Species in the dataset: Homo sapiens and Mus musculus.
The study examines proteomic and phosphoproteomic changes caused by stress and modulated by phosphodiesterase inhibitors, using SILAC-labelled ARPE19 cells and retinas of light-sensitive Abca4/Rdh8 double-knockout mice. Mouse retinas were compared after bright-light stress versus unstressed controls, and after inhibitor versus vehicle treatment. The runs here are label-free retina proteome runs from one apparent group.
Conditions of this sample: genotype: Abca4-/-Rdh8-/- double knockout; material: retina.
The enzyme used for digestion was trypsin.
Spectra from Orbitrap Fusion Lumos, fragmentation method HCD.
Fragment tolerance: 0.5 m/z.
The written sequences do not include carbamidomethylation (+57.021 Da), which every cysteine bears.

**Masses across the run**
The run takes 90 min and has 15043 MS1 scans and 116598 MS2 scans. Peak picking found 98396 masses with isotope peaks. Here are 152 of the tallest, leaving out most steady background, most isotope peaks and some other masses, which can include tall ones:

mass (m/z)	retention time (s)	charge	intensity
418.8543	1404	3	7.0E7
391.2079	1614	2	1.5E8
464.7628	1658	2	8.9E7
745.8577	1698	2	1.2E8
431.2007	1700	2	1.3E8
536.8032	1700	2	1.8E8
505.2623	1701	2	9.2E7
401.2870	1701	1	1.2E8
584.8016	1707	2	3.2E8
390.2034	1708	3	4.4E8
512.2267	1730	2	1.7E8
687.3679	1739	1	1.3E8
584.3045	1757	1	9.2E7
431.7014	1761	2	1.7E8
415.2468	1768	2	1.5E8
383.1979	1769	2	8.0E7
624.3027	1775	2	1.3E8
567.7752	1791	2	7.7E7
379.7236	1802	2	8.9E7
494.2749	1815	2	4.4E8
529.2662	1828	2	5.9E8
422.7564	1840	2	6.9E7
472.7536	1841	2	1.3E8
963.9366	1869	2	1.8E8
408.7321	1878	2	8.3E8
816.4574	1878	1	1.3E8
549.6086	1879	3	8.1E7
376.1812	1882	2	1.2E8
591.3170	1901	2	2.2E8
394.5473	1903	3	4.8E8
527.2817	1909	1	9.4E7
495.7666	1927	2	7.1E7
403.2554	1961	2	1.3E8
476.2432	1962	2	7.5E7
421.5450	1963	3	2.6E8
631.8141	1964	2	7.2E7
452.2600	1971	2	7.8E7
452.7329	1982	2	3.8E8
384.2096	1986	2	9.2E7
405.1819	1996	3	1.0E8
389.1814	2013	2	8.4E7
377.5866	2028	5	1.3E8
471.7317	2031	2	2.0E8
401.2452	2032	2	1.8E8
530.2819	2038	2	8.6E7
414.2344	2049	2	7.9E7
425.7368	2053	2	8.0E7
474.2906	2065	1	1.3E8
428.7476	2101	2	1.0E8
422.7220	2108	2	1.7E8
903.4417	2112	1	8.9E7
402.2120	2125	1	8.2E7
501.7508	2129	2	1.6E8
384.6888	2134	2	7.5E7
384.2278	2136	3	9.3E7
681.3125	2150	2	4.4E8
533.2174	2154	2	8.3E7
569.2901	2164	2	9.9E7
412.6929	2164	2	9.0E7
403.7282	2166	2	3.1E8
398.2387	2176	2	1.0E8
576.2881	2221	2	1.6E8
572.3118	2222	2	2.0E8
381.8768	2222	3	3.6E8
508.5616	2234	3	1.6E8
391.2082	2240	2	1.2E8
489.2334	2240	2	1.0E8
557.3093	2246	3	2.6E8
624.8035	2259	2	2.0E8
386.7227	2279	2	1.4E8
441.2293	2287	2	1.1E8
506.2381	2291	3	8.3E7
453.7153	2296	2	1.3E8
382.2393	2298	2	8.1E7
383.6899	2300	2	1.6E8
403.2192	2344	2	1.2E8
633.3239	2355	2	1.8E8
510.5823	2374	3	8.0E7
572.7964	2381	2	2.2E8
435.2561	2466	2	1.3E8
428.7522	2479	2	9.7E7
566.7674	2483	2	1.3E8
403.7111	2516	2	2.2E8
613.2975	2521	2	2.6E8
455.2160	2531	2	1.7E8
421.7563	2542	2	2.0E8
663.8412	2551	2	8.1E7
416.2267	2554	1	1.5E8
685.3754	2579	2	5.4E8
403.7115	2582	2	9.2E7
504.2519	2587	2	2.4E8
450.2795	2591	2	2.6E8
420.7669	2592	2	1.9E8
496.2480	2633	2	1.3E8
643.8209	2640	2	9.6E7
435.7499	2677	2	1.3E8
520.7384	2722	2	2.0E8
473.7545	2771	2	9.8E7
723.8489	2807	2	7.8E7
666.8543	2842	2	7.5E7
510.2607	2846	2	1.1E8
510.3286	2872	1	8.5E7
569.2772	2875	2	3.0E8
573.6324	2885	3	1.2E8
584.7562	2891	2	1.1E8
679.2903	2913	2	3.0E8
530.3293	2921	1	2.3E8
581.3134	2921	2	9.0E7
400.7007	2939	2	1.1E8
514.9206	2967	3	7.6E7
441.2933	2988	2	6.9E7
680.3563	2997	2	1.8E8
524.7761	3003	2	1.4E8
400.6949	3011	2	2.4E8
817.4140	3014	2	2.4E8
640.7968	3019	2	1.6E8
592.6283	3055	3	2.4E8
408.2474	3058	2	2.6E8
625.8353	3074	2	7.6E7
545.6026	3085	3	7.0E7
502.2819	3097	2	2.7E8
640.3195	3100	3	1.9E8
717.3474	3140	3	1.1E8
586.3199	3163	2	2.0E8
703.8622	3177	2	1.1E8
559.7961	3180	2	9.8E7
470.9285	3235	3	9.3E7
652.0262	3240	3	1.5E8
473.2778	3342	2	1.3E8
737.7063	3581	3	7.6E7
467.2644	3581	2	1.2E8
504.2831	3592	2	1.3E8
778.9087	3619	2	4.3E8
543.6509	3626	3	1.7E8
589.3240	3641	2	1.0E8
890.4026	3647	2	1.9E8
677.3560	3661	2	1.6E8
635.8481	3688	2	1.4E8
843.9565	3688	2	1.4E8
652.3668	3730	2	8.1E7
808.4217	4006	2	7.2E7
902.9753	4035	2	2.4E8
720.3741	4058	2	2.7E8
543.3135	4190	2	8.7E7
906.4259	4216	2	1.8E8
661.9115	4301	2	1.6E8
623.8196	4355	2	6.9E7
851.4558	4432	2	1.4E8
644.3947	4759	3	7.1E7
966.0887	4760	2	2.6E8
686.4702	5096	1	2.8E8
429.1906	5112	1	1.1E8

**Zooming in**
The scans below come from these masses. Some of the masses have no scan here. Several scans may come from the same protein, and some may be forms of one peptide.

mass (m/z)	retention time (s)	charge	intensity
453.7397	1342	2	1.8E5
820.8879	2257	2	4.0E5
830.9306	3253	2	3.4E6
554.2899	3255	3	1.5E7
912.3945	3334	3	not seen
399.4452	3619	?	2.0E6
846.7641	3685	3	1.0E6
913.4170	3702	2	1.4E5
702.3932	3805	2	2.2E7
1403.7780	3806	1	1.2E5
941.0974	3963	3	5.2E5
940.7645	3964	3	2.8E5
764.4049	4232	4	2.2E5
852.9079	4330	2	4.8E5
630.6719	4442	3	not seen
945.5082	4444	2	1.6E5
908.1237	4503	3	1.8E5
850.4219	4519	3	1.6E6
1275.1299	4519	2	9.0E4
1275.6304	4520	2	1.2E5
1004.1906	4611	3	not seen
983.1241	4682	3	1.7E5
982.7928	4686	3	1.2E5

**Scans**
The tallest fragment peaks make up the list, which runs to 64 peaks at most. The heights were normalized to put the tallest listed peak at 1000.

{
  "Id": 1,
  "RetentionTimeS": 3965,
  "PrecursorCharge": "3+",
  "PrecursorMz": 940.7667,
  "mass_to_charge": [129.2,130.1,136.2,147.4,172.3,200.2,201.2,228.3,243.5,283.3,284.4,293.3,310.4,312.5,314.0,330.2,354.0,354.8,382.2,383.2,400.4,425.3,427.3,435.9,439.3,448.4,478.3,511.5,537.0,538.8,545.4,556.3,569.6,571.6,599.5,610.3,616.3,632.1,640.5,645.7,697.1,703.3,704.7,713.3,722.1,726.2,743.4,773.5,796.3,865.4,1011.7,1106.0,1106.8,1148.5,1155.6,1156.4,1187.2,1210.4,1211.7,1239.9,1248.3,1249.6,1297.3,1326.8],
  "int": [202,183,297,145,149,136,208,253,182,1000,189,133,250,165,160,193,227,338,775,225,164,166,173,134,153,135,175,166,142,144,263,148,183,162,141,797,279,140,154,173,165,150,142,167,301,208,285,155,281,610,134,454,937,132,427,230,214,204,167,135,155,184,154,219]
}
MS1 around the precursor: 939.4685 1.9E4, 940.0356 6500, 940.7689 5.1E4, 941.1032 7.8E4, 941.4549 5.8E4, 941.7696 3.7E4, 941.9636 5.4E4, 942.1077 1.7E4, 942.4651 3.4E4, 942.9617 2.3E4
What each peak is:
y1-H2O	129.2
immonium Y	136.2
a2	201.2
y2	310.4
y3	439.3
b6	610.3
y6	726.2
b7	773.5
y20++	1106.0
y10	1148.5
y21++	1155.6
y23++	1248.3
y11	1249.6
Proposed sequence: LDPGQVYASGPNAWDTAVHDASEEYK (0.99)

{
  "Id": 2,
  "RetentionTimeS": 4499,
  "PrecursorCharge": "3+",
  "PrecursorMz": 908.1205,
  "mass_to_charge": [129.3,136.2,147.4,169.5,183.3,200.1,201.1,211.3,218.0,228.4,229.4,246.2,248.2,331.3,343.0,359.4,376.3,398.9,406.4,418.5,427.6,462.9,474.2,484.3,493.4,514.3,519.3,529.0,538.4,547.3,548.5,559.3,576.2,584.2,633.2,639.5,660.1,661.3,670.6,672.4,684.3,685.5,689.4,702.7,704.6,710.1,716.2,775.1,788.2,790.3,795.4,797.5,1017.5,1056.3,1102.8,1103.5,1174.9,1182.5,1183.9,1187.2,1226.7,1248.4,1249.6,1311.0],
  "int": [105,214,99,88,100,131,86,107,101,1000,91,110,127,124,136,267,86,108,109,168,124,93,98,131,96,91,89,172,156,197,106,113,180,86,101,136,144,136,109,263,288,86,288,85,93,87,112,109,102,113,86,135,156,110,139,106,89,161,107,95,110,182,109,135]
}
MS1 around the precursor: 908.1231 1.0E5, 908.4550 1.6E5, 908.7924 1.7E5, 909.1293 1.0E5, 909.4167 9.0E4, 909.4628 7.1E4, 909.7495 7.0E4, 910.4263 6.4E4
What each peak is:
immonium Y	136.2
y1	147.4
b2	228.4
y2	248.2
a3	331.3
y6++	343.0
b3	359.4
y4	418.5
y9++	493.4
b4	519.3
y10++	529.0
y5	547.3
b5-NH3	559.3
b5	576.2
y12++	660.1
b6-NH3	672.4
y6	684.3
y6 isotope	685.5
b6	689.4
b7	790.3
y7	797.5
y18++	1017.5
y20++	1102.8
y22++	1248.4
Proposed sequence: INMCGLTTK(+43.01)NLDYVATSIHEAVTK (0.65)

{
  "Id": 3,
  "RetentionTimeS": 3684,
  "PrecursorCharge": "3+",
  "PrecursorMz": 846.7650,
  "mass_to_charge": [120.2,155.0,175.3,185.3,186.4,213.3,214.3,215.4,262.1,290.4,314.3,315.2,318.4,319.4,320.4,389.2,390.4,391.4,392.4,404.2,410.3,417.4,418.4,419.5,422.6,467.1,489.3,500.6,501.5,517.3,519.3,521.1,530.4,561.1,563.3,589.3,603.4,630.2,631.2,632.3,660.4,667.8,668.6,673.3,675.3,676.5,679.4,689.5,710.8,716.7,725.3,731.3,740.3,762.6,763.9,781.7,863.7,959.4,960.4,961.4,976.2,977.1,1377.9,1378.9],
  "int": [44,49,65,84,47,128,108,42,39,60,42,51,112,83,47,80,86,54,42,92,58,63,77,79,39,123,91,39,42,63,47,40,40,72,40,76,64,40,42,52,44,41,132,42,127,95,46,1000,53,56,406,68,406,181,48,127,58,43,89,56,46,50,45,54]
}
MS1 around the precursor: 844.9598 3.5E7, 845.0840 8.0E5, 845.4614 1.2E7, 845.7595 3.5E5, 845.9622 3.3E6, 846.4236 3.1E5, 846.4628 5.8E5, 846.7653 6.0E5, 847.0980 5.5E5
What each peak is:
y1	175.3
y2	262.1
b8++	467.1
y4	489.3
b5	563.3
b10++	603.4
y6	675.3
b12++	725.3
y7	762.6
b13++	781.7
y8	863.7
b17++	960.4
Proposed sequence: IPQSHIQQICENILTSGENLSR picked at isotope +1 (0.70) / IPQSHIQQ(+0.98)ICENILTSGENLSR (0.05) / IPQSHIQ(+0.98)QICENILTSGENLSR (0.05)

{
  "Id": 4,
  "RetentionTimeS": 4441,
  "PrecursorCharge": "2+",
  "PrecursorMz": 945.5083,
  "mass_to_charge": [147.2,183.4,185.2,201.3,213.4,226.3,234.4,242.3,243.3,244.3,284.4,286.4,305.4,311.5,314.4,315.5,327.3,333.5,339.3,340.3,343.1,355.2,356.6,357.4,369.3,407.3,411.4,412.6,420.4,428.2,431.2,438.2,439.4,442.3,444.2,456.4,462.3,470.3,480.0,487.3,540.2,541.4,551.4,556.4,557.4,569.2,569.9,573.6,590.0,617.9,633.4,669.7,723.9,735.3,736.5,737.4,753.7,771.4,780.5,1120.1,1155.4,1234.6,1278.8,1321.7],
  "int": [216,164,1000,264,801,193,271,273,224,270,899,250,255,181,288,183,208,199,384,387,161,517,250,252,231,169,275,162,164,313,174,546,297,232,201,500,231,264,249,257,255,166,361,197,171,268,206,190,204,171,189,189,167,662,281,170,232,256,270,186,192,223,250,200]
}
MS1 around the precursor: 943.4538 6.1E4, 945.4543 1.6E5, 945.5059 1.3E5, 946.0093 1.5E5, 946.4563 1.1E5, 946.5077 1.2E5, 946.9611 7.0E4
What each peak is:
y1	147.2
a2	185.2
b2	213.4
b3	284.4
a4	327.3
y2	333.5
b4	355.2
b5-H2O	438.2
b5	456.4
y3	462.3
b6-H2O	551.4
y9++	617.9
y4	633.4
b8	771.4
y5	780.5
y9	1234.6
y10	1321.7
Proposed sequence: IVAATLSDPELFK(+43.01)EWK (0.90)

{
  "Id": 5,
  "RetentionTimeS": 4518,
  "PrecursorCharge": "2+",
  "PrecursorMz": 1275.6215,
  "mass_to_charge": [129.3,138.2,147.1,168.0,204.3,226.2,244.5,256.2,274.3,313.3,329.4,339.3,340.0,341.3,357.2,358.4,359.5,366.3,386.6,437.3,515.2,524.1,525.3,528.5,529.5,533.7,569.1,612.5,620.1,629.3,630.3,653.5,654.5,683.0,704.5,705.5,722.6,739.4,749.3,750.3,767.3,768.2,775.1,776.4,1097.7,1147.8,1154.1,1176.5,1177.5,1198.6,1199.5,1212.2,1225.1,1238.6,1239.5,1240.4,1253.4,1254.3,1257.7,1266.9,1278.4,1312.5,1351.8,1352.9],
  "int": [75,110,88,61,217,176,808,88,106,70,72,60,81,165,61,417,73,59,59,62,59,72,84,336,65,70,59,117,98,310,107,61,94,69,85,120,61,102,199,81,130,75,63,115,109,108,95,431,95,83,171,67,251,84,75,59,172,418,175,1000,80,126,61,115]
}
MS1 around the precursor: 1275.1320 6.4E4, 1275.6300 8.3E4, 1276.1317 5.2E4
What each peak is:
y1-H2O	129.3
y1	147.1
y2-H2O	226.2
y2	244.5
b3	256.2
a4	329.4
b4-H2O	339.3
y3-NH3	341.3
b4	357.2
y3	358.4
y3 isotope	359.5
a5	515.2
b5-H2O	525.3
y5	528.5
y5 isotope	529.5
b6-H2O or y6-NH3	612.5
y6	629.3
b13++	705.5
a7	739.4
b7-H2O	749.3
b7-H2O isotope	750.3
b7	767.3
b7 isotope	768.2
y7	776.4
y19++	1097.7
b21++	1154.1
y21++	1176.5
y11	1198.6
y22++	1225.1
parent-H2O++	1266.9
b12	1352.9
Proposed sequence: TPGTWSHITEQ(+0.98)IGMFSFTGLNPK (0.35)

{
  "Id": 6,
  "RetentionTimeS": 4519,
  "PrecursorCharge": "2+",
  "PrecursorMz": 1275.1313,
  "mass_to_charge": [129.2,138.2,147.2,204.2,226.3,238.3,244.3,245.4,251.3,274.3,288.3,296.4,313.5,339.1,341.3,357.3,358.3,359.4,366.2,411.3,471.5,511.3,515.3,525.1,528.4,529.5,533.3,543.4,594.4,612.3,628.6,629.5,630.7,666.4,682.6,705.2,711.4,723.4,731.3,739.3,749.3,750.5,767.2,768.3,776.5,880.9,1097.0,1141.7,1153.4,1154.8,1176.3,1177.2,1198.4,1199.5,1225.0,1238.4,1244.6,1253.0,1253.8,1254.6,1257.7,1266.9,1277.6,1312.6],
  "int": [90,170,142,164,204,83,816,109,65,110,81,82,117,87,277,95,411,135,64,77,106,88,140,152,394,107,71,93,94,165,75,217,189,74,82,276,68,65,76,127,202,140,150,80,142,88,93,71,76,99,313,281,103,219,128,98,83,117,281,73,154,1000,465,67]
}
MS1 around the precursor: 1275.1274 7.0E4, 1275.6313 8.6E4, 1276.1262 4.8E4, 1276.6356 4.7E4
What each peak is:
y1-H2O	129.2
y1	147.2
y2-H2O	226.3
b3-H2O	238.3
y2	244.3
y3-NH3	341.3
b4	357.3
y3	358.3
y3 isotope	359.4
y4	471.5
y5-NH3	511.3
a5	515.3
y5	528.4
y5 isotope	529.5
b5	543.4
b6-H2O	612.3
y6	629.5
b13++	705.2
y13-H2O++	711.4
y7	776.5
y10	1141.7
y21++	1176.3
Proposed sequence: TPGTWSHITEQIGMFSFTGLNPK (0.99)

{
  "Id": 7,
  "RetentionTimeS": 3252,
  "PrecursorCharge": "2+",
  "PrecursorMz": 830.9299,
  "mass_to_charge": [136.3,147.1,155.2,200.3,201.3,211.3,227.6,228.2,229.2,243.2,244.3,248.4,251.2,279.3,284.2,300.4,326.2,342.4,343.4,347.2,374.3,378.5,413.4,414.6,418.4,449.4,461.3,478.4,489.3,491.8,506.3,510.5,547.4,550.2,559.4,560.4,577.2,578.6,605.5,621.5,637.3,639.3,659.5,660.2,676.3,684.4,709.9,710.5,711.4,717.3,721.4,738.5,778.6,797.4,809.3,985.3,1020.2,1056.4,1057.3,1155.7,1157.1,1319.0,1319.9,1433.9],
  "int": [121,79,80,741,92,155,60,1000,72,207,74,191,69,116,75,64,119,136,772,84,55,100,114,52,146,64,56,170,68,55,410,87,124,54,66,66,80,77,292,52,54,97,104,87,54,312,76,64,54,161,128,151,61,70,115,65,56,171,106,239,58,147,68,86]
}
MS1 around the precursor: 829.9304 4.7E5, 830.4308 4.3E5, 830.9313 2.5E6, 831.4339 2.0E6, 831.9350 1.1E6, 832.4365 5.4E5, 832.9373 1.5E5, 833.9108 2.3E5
What each peak is:
immonium Y	136.3
y1	147.1
a2	200.3
b2-NH3	211.3
b2	228.2
y2	248.4
b3-NH3	326.2
b3	343.4
y3	347.2
y4	418.4
a4	478.4
b4-NH3	489.3
b4	506.3
y5	547.4
y11++	578.6
b5	605.5
b6-NH3	659.5
y12++	660.2
b6	676.3
y6	684.4
y13++	717.3
y7	797.4
y10	1056.4
y10 isotope	1057.3
y11	1155.7
y12	1319.0
y12 isotope	1319.9
y13	1433.9
Proposed sequence: NLDYVATSIHEAVTK (0.99)

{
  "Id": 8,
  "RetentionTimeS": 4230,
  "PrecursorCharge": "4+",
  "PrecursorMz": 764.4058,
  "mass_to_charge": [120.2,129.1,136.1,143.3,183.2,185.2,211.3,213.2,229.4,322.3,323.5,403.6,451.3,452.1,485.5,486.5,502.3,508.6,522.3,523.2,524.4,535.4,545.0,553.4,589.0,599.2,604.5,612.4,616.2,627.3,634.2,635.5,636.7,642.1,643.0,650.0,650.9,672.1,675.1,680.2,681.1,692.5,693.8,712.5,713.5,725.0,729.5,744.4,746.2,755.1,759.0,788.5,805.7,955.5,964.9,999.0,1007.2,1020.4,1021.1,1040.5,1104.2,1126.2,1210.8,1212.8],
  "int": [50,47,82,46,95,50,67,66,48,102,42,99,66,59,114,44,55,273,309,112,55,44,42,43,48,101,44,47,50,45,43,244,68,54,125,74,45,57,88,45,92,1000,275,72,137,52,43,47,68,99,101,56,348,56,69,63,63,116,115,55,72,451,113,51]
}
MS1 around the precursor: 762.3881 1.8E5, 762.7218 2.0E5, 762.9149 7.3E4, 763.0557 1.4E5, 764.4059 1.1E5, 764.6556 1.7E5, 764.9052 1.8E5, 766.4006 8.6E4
What each peak is: no ion series assigned
Proposed sequence: unknown

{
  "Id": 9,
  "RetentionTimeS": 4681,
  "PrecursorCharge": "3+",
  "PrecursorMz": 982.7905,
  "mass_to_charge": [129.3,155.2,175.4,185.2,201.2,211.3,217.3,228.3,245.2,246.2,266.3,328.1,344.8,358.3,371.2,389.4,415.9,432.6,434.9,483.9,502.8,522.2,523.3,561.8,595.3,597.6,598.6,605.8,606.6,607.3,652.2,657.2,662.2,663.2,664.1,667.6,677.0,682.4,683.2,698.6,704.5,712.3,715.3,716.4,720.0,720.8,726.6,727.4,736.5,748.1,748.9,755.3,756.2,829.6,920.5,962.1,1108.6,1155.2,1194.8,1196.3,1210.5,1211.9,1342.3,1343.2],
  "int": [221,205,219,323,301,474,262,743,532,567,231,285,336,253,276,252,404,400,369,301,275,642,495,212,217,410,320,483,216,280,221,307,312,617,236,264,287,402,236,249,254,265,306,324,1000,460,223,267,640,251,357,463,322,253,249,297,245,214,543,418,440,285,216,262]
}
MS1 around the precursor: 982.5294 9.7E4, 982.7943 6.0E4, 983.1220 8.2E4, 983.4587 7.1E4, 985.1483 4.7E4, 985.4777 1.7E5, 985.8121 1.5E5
What each peak is:
y1	175.4
b2	228.3
y2	246.2
y3	432.6
b9++	483.9
y4	595.3
b11++	605.8
b6	607.3
b12++	662.2
y5	682.4
y11++	720.0
b13++	726.6
b7	736.5
b14++	755.3
y6	829.6
b17++	920.5
y9	1194.8
b11	1210.5
b23-H2O++	1342.3
Proposed sequence: ARPPGQEMVDELQGPFSYDFSYWAR (0.99)

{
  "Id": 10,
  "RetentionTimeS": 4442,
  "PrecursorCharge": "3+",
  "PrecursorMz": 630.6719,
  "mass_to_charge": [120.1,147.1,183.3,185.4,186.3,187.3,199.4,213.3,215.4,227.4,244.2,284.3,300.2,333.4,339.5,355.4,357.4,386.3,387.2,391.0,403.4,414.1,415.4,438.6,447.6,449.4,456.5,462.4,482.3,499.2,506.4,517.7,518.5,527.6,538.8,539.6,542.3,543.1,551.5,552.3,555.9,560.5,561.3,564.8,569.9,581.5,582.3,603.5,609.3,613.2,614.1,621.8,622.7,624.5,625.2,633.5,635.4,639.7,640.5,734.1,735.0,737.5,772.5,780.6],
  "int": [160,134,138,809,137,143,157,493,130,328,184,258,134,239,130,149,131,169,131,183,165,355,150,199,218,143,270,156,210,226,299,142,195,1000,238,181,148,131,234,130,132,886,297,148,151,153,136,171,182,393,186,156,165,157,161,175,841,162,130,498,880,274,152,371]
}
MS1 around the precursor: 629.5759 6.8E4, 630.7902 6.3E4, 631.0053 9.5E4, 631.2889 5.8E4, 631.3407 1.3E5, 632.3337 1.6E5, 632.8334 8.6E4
The same neutral mass as scan 4, in a different charge state and at about the same time. Recurring here: that scan's b3, b4, b5, y1, y2, y3, y4 and y5.
What each peak is:
immonium F	120.1
y1	147.1
a2	185.4
b2	213.3
b3	284.3
y2	333.4
b4	355.4
b8++	386.3
b5	456.5
y3	462.4
b6-H2O or y8-H2O++	551.5
b11++	555.9
y8++	560.5
y4	633.5
y5	780.6
Proposed sequence: IVAATLSDPELFK(+43.01)EWK (0.90)

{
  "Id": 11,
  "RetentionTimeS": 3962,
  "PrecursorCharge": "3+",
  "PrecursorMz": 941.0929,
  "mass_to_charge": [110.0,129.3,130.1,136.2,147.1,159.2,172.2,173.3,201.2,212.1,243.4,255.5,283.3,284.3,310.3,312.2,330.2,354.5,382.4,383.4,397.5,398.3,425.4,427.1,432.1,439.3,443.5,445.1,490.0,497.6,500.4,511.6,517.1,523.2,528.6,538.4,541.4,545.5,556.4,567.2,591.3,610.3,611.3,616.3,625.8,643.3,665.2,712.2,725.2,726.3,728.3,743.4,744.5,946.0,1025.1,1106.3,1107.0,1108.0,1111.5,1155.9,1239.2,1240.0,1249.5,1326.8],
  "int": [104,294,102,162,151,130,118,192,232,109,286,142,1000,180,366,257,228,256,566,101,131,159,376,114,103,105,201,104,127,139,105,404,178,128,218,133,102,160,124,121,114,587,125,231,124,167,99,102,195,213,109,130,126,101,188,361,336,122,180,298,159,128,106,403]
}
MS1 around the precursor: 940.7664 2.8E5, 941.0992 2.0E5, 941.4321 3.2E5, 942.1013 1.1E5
Compared with scan 1, the neutral mass is about 0.98 Da heavier. Shared peaks include scan 1's b6, y2, y3, y6, y11 and y20++.
What each peak is:
immonium H	110.0
immonium Y	136.2
y1	147.1
immonium W	159.2
a2	201.2
y2	310.3
y3	439.3
y8++	490.0
b5 or y13-H2O+++	511.6
y14+++	541.4
b6	610.3
b6 isotope	611.3
y6	726.3
y17++	946.0
y19++	1025.1
y20++	1106.3
y11	1249.5
Proposed sequence: LDPGQVYASGPN(+0.98)AWDTAVHDASEEYK (0.75)

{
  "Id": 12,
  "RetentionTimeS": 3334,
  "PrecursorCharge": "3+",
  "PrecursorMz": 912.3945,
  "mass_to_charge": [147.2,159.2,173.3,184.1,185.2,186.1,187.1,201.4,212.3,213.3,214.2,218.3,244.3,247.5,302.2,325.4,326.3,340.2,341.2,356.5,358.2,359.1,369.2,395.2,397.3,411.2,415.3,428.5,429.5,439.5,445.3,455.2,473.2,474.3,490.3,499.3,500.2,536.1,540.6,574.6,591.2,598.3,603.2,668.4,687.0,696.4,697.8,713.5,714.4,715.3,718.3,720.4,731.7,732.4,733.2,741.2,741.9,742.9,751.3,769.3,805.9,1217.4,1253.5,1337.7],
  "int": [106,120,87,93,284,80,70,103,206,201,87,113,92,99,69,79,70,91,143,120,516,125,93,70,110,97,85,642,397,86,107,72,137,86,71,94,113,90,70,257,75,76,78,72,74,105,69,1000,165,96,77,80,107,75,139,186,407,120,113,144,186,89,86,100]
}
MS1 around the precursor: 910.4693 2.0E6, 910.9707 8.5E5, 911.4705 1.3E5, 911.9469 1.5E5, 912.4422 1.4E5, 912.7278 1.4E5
What each peak is:
y1	147.2
immonium W	159.2
b3-H2O or y3-H2O	340.2
y3-NH3 or b3-NH3	341.2
y3 or b3	358.2
b4	473.2
y6-H2O	598.3
y7-NH3	696.4
y7	713.5
y7 isotope	714.4
b12++ or y15-NH3++	733.2
b10	1253.5
Proposed sequence: NDQDTWDYTNPNLSGQGDPGSNPNK picked at isotope +1 (0.45) / NDQDTWDYTNPNLSGQGDPGSNPN(+0.98)K (0.20) / NDQDTWDYTNPN(+0.98)LSGQGDPGSNPNK (0.10) / NDQDTWDYTNPNLSGQGDPGSN(+0.98)PNK (0.05)

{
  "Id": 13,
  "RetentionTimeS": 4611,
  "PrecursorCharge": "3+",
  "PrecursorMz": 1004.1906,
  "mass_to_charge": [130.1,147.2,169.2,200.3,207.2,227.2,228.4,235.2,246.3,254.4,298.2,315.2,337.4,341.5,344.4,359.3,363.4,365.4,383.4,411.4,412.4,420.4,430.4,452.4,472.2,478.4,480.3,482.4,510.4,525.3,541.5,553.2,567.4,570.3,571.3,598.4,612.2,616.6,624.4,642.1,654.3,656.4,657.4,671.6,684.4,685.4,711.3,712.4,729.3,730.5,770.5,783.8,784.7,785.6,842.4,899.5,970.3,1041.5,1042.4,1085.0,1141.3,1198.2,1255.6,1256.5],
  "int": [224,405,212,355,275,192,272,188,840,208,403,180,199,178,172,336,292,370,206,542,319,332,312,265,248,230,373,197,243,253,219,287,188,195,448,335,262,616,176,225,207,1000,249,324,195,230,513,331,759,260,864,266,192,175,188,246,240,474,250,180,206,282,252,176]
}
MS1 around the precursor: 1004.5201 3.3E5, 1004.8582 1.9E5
What each peak is:
y1-NH3	130.1
y1	147.2
a2	207.2
b2	235.2
y2	246.3
y3	359.3
b3	363.4
b4	420.4
y4	430.4
y5-H2O	541.5
b6-H2O	598.4
b6	616.6
y6	656.4
y6 isotope	657.4
b7	729.3
b7 isotope	730.5
y7	770.5
y8 or b9	899.5
y10	1041.5
y10 isotope	1042.4
y22++	1085.0
y23++	1141.3
y12	1255.6
y12 isotope	1256.5
Proposed sequence: SFQGPVLIGSAQGGVNIEDVAAENPEAIVK picked at isotope +1 (0.60) / SFQGPVLIGSAQGGVN(+0.98)IEDVAAENPEAIVK (0.15) / SFQGPVLIGSAQ(+0.98)GGVNIEDVAAENPEAIVK (0.10)

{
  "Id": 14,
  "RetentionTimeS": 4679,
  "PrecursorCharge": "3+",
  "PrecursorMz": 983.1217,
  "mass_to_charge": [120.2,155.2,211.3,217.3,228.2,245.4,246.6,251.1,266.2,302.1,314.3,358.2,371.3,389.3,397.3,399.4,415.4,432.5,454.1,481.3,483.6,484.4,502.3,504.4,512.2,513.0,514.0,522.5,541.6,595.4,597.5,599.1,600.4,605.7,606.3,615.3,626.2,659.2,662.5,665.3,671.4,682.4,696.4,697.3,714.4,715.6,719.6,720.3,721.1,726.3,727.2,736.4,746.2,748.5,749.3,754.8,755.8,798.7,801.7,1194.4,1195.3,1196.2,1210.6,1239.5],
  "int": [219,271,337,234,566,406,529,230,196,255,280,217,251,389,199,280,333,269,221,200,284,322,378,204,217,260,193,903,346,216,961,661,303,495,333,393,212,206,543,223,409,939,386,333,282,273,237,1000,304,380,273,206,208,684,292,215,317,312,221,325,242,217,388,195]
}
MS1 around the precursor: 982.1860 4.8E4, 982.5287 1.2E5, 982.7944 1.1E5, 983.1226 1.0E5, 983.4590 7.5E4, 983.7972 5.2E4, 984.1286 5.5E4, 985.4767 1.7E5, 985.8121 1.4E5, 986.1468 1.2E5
What each peak is:
immonium F	120.2
b2	228.2
b10++	541.6
y4	595.4
b12++	662.5
y5-NH3	665.3
y10++	671.4
y5	682.4
b13++	726.3
b7	736.4
y12++	748.5
b14++	754.8
b11	1210.6
Proposed sequence: ARPPGQEMVDELQGPFSYDFSYWAR picked at isotope +1 (0.90)

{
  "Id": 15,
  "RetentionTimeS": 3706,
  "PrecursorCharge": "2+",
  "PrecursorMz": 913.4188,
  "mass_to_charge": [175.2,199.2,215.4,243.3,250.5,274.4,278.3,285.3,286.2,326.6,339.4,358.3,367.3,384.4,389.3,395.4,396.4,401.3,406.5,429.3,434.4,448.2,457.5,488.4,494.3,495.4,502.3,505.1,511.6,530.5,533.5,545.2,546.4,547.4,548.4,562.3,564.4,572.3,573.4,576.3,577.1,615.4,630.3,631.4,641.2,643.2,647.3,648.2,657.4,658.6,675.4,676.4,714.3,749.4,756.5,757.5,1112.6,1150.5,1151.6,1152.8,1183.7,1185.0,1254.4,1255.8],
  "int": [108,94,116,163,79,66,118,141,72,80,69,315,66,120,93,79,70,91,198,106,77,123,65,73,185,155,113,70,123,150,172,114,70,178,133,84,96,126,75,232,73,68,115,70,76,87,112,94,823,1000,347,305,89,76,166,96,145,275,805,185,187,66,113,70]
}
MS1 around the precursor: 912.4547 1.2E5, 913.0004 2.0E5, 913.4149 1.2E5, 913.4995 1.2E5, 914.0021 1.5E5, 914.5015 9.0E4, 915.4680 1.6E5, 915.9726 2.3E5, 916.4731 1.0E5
What each peak is:
y1	175.2
a2	215.4
b2	243.3
y2	274.4
b3	358.3
a4	429.3
b4	457.5
y4	533.5
b5	572.3
a6	615.4
y6	749.4
y9	1112.6
y10	1183.7
Proposed sequence: LEDVDAAFTDTDCVVR (0.99)

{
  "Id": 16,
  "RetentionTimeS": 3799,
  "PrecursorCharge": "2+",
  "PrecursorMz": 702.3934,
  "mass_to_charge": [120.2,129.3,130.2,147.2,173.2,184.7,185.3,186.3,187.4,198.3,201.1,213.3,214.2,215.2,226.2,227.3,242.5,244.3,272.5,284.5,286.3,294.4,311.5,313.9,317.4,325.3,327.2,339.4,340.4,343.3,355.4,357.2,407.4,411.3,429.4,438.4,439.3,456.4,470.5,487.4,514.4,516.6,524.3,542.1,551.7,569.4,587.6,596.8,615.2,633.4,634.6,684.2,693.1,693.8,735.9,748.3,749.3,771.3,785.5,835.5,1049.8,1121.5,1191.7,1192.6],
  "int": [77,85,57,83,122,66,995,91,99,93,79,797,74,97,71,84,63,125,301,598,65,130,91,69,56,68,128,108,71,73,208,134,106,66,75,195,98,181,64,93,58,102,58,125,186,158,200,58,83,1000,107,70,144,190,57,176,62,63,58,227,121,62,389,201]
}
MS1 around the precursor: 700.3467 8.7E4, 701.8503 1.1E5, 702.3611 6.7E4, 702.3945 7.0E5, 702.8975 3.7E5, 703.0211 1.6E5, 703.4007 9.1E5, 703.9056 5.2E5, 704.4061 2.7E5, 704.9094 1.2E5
Against scan 10, the neutral mass is about 486.22 Da lighter. Shared peaks include scan 10's b2, b3, b4, b5 and y1. Moved by the same mass: scan 10's y5 to 294.4 (y2 here).
What each peak is:
immonium F	120.2
y1-H2O	129.3
y1	147.2
a2	185.3
b2	213.3
b3	284.5
y2	294.4
b4	355.4
y3	407.4
b5-H2O	438.4
b5	456.4
y9-H2O++	516.6
b6	569.4
y11-H2O++	587.6
y11++	596.8
y5	633.4
y5 isotope	634.6
parent-H2O++	693.8
y6	748.3
y6 isotope	749.3
y7	835.5
y9	1049.8
y11	1191.7
y11 isotope	1192.6
Proposed sequence: IVAATLSDPELFK (0.99)

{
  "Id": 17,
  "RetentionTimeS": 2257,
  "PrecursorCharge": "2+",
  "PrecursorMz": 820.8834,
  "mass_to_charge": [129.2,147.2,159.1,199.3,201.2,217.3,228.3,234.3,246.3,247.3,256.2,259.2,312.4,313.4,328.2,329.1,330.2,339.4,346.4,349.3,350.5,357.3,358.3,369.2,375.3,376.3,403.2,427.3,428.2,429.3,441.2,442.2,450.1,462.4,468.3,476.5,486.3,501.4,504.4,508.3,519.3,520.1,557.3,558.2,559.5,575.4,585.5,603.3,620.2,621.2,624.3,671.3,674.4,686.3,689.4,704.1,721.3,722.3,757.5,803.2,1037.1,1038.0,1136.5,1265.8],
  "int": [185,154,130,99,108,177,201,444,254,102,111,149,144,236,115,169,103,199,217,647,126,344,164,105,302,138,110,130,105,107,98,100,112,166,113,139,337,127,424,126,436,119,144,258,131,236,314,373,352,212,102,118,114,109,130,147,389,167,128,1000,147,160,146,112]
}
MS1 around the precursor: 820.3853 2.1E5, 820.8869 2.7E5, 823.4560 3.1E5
What each peak is:
y1-H2O	129.2
y1	147.2
b2	159.1
y2-NH3	217.3
b3-H2O	228.3
y2	234.3
b3	246.3
y3	349.3
y3 isotope	350.5
b4-H2O	357.3
b4	375.3
y4	462.4
a5	476.5
b5-H2O	486.3
y5-H2O	501.4
b5	504.4
y5	519.3
y5 isotope	520.1
a6	575.4
b6-H2O	585.5
b6	603.3
y6	620.2
b7-H2O	686.3
y7	721.3
y7 isotope	722.3
y11	1136.5
y12	1265.8
Proposed sequence: TGSEEVTSQTTGIDSK picked at isotope +1 (0.90)

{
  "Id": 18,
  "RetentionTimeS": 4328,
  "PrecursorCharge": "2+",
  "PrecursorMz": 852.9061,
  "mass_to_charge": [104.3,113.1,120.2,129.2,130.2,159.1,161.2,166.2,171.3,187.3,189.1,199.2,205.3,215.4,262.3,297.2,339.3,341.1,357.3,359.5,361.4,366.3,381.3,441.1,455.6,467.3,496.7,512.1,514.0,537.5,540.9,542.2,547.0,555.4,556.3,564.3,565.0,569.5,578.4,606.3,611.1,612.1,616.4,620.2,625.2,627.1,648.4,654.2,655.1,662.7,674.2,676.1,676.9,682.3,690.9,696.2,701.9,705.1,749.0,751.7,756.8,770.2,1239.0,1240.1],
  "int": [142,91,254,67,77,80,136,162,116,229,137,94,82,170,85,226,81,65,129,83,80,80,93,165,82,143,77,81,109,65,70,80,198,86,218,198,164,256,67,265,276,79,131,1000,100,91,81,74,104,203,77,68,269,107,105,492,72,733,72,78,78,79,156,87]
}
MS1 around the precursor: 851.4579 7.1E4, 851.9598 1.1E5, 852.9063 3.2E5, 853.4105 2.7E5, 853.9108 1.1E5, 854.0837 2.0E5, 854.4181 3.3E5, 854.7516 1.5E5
Relative to scan 6, this peptide measures about 844.45 Da lighter. Shared peaks include scan 6's b4 and b13++. Shifted by that mass: that scan's y10 to 297.2 (y2 here).
What each peak is:
immonium M	104.3
immonium F	120.2
immonium W	159.1
y1	166.2
a2	171.3
b2	199.2
y2	297.2
b4-H2O	339.3
b4	357.3
y4	467.3
y5-NH3	578.4
b11++	620.2
b13-H2O++	696.2
b13++	705.1
Proposed sequence: TPGTWSHITEQIGMF (0.99)

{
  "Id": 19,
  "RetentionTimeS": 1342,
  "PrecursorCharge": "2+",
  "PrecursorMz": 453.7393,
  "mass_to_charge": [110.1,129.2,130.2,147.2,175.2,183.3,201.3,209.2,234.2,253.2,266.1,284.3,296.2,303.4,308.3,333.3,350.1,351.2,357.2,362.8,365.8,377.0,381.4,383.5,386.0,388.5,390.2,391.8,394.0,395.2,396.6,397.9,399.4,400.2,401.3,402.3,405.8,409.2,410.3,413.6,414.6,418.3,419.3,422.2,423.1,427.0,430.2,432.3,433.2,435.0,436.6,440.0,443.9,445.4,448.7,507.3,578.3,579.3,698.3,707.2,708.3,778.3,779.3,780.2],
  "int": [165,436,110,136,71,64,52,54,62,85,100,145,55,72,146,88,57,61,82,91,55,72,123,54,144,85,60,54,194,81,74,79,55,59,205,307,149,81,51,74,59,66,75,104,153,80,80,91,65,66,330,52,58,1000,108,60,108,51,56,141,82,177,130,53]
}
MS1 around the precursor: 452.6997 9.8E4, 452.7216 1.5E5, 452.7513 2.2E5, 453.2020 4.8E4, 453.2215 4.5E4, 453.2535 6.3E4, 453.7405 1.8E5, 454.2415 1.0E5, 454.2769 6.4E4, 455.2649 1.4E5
What each peak is:
y1-H2O	129.2
y1	147.2
y2	234.2
y3-NH3	377.0
y3	394.0
b4	400.2
y4	507.3
y5	578.3
y5 isotope	579.3
y6	707.2
y6 isotope	708.3
y7	778.3
Proposed sequence: KAEALCSK (0.98)

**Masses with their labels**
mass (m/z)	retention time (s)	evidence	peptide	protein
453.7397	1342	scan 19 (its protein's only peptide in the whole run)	KAEALCSK	Yju2 (rests on one peptide)
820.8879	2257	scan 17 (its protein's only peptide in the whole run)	TGSEEVTSQTTGIDSK picked at isotope +1	Uncharacterized protein (Q9D927) (rests on one peptide)
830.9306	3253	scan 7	NLDYVATSIHEAVTK	Got1
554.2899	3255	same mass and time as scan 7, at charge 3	NLDYVATSIHEAVTK	Got1
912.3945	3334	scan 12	NDQDTWDYTNPNLSGQGDPGSNPNK picked at isotope +1 (only a guess)	Hnrnpl, if the peptide is right
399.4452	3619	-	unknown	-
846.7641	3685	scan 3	IPQSHIQQICENILTSGENLSR picked at isotope +1 (modification uncertain)	Lancl1
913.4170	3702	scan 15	LEDVDAAFTDTDCVVR	Usp19
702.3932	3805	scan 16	IVAATLSDPELFK	Got1
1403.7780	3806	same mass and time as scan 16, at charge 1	IVAATLSDPELFK	Got1
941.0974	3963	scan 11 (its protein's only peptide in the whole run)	LDPGQVYASGPN(+0.98)AWDTAVHDASEEYK (uncertain)	Tmem222, if the peptide is right (rests on one peptide)
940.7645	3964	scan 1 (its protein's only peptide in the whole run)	LDPGQVYASGPNAWDTAVHDASEEYK	Tmem222 (rests on one peptide)
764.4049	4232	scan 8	unknown	-
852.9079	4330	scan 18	TPGTWSHITEQIGMF	Got1
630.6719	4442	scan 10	IVAATLSDPELFK(+43.01)EWK	Got1
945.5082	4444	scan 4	IVAATLSDPELFK(+43.01)EWK	Got1
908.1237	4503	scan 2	INMCGLTTK(+43.01)NLDYVATSIHEAVTK (uncertain)	Got1, if the peptide is right
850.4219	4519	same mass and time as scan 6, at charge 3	TPGTWSHITEQIGMFSFTGLNPK	Got1
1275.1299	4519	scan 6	TPGTWSHITEQIGMFSFTGLNPK	Got1
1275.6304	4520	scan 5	TPGTWSHITEQ(+0.98)IGMFSFTGLNPK (only a guess)	Got1, if the peptide is right
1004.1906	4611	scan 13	SFQGPVLIGSAQGGVNIEDVAAENPEAIVK picked at isotope +1 (modification uncertain)	Sucla2
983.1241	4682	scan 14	ARPPGQEMVDELQGPFSYDFSYWAR picked at isotope +1	Nomo1
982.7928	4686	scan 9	ARPPGQEMVDELQGPFSYDFSYWAR	Nomo1

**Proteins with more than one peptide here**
- Scans 4, 6, 7, 10, 16 and 18: 5 peptides of Aspartate aminotransferase, cytoplasmic (Got1, P05201). These scans cover residues 306-321, 347-369 and 397-411 of its 413 residues. Scans 2 and 5 may belong here too.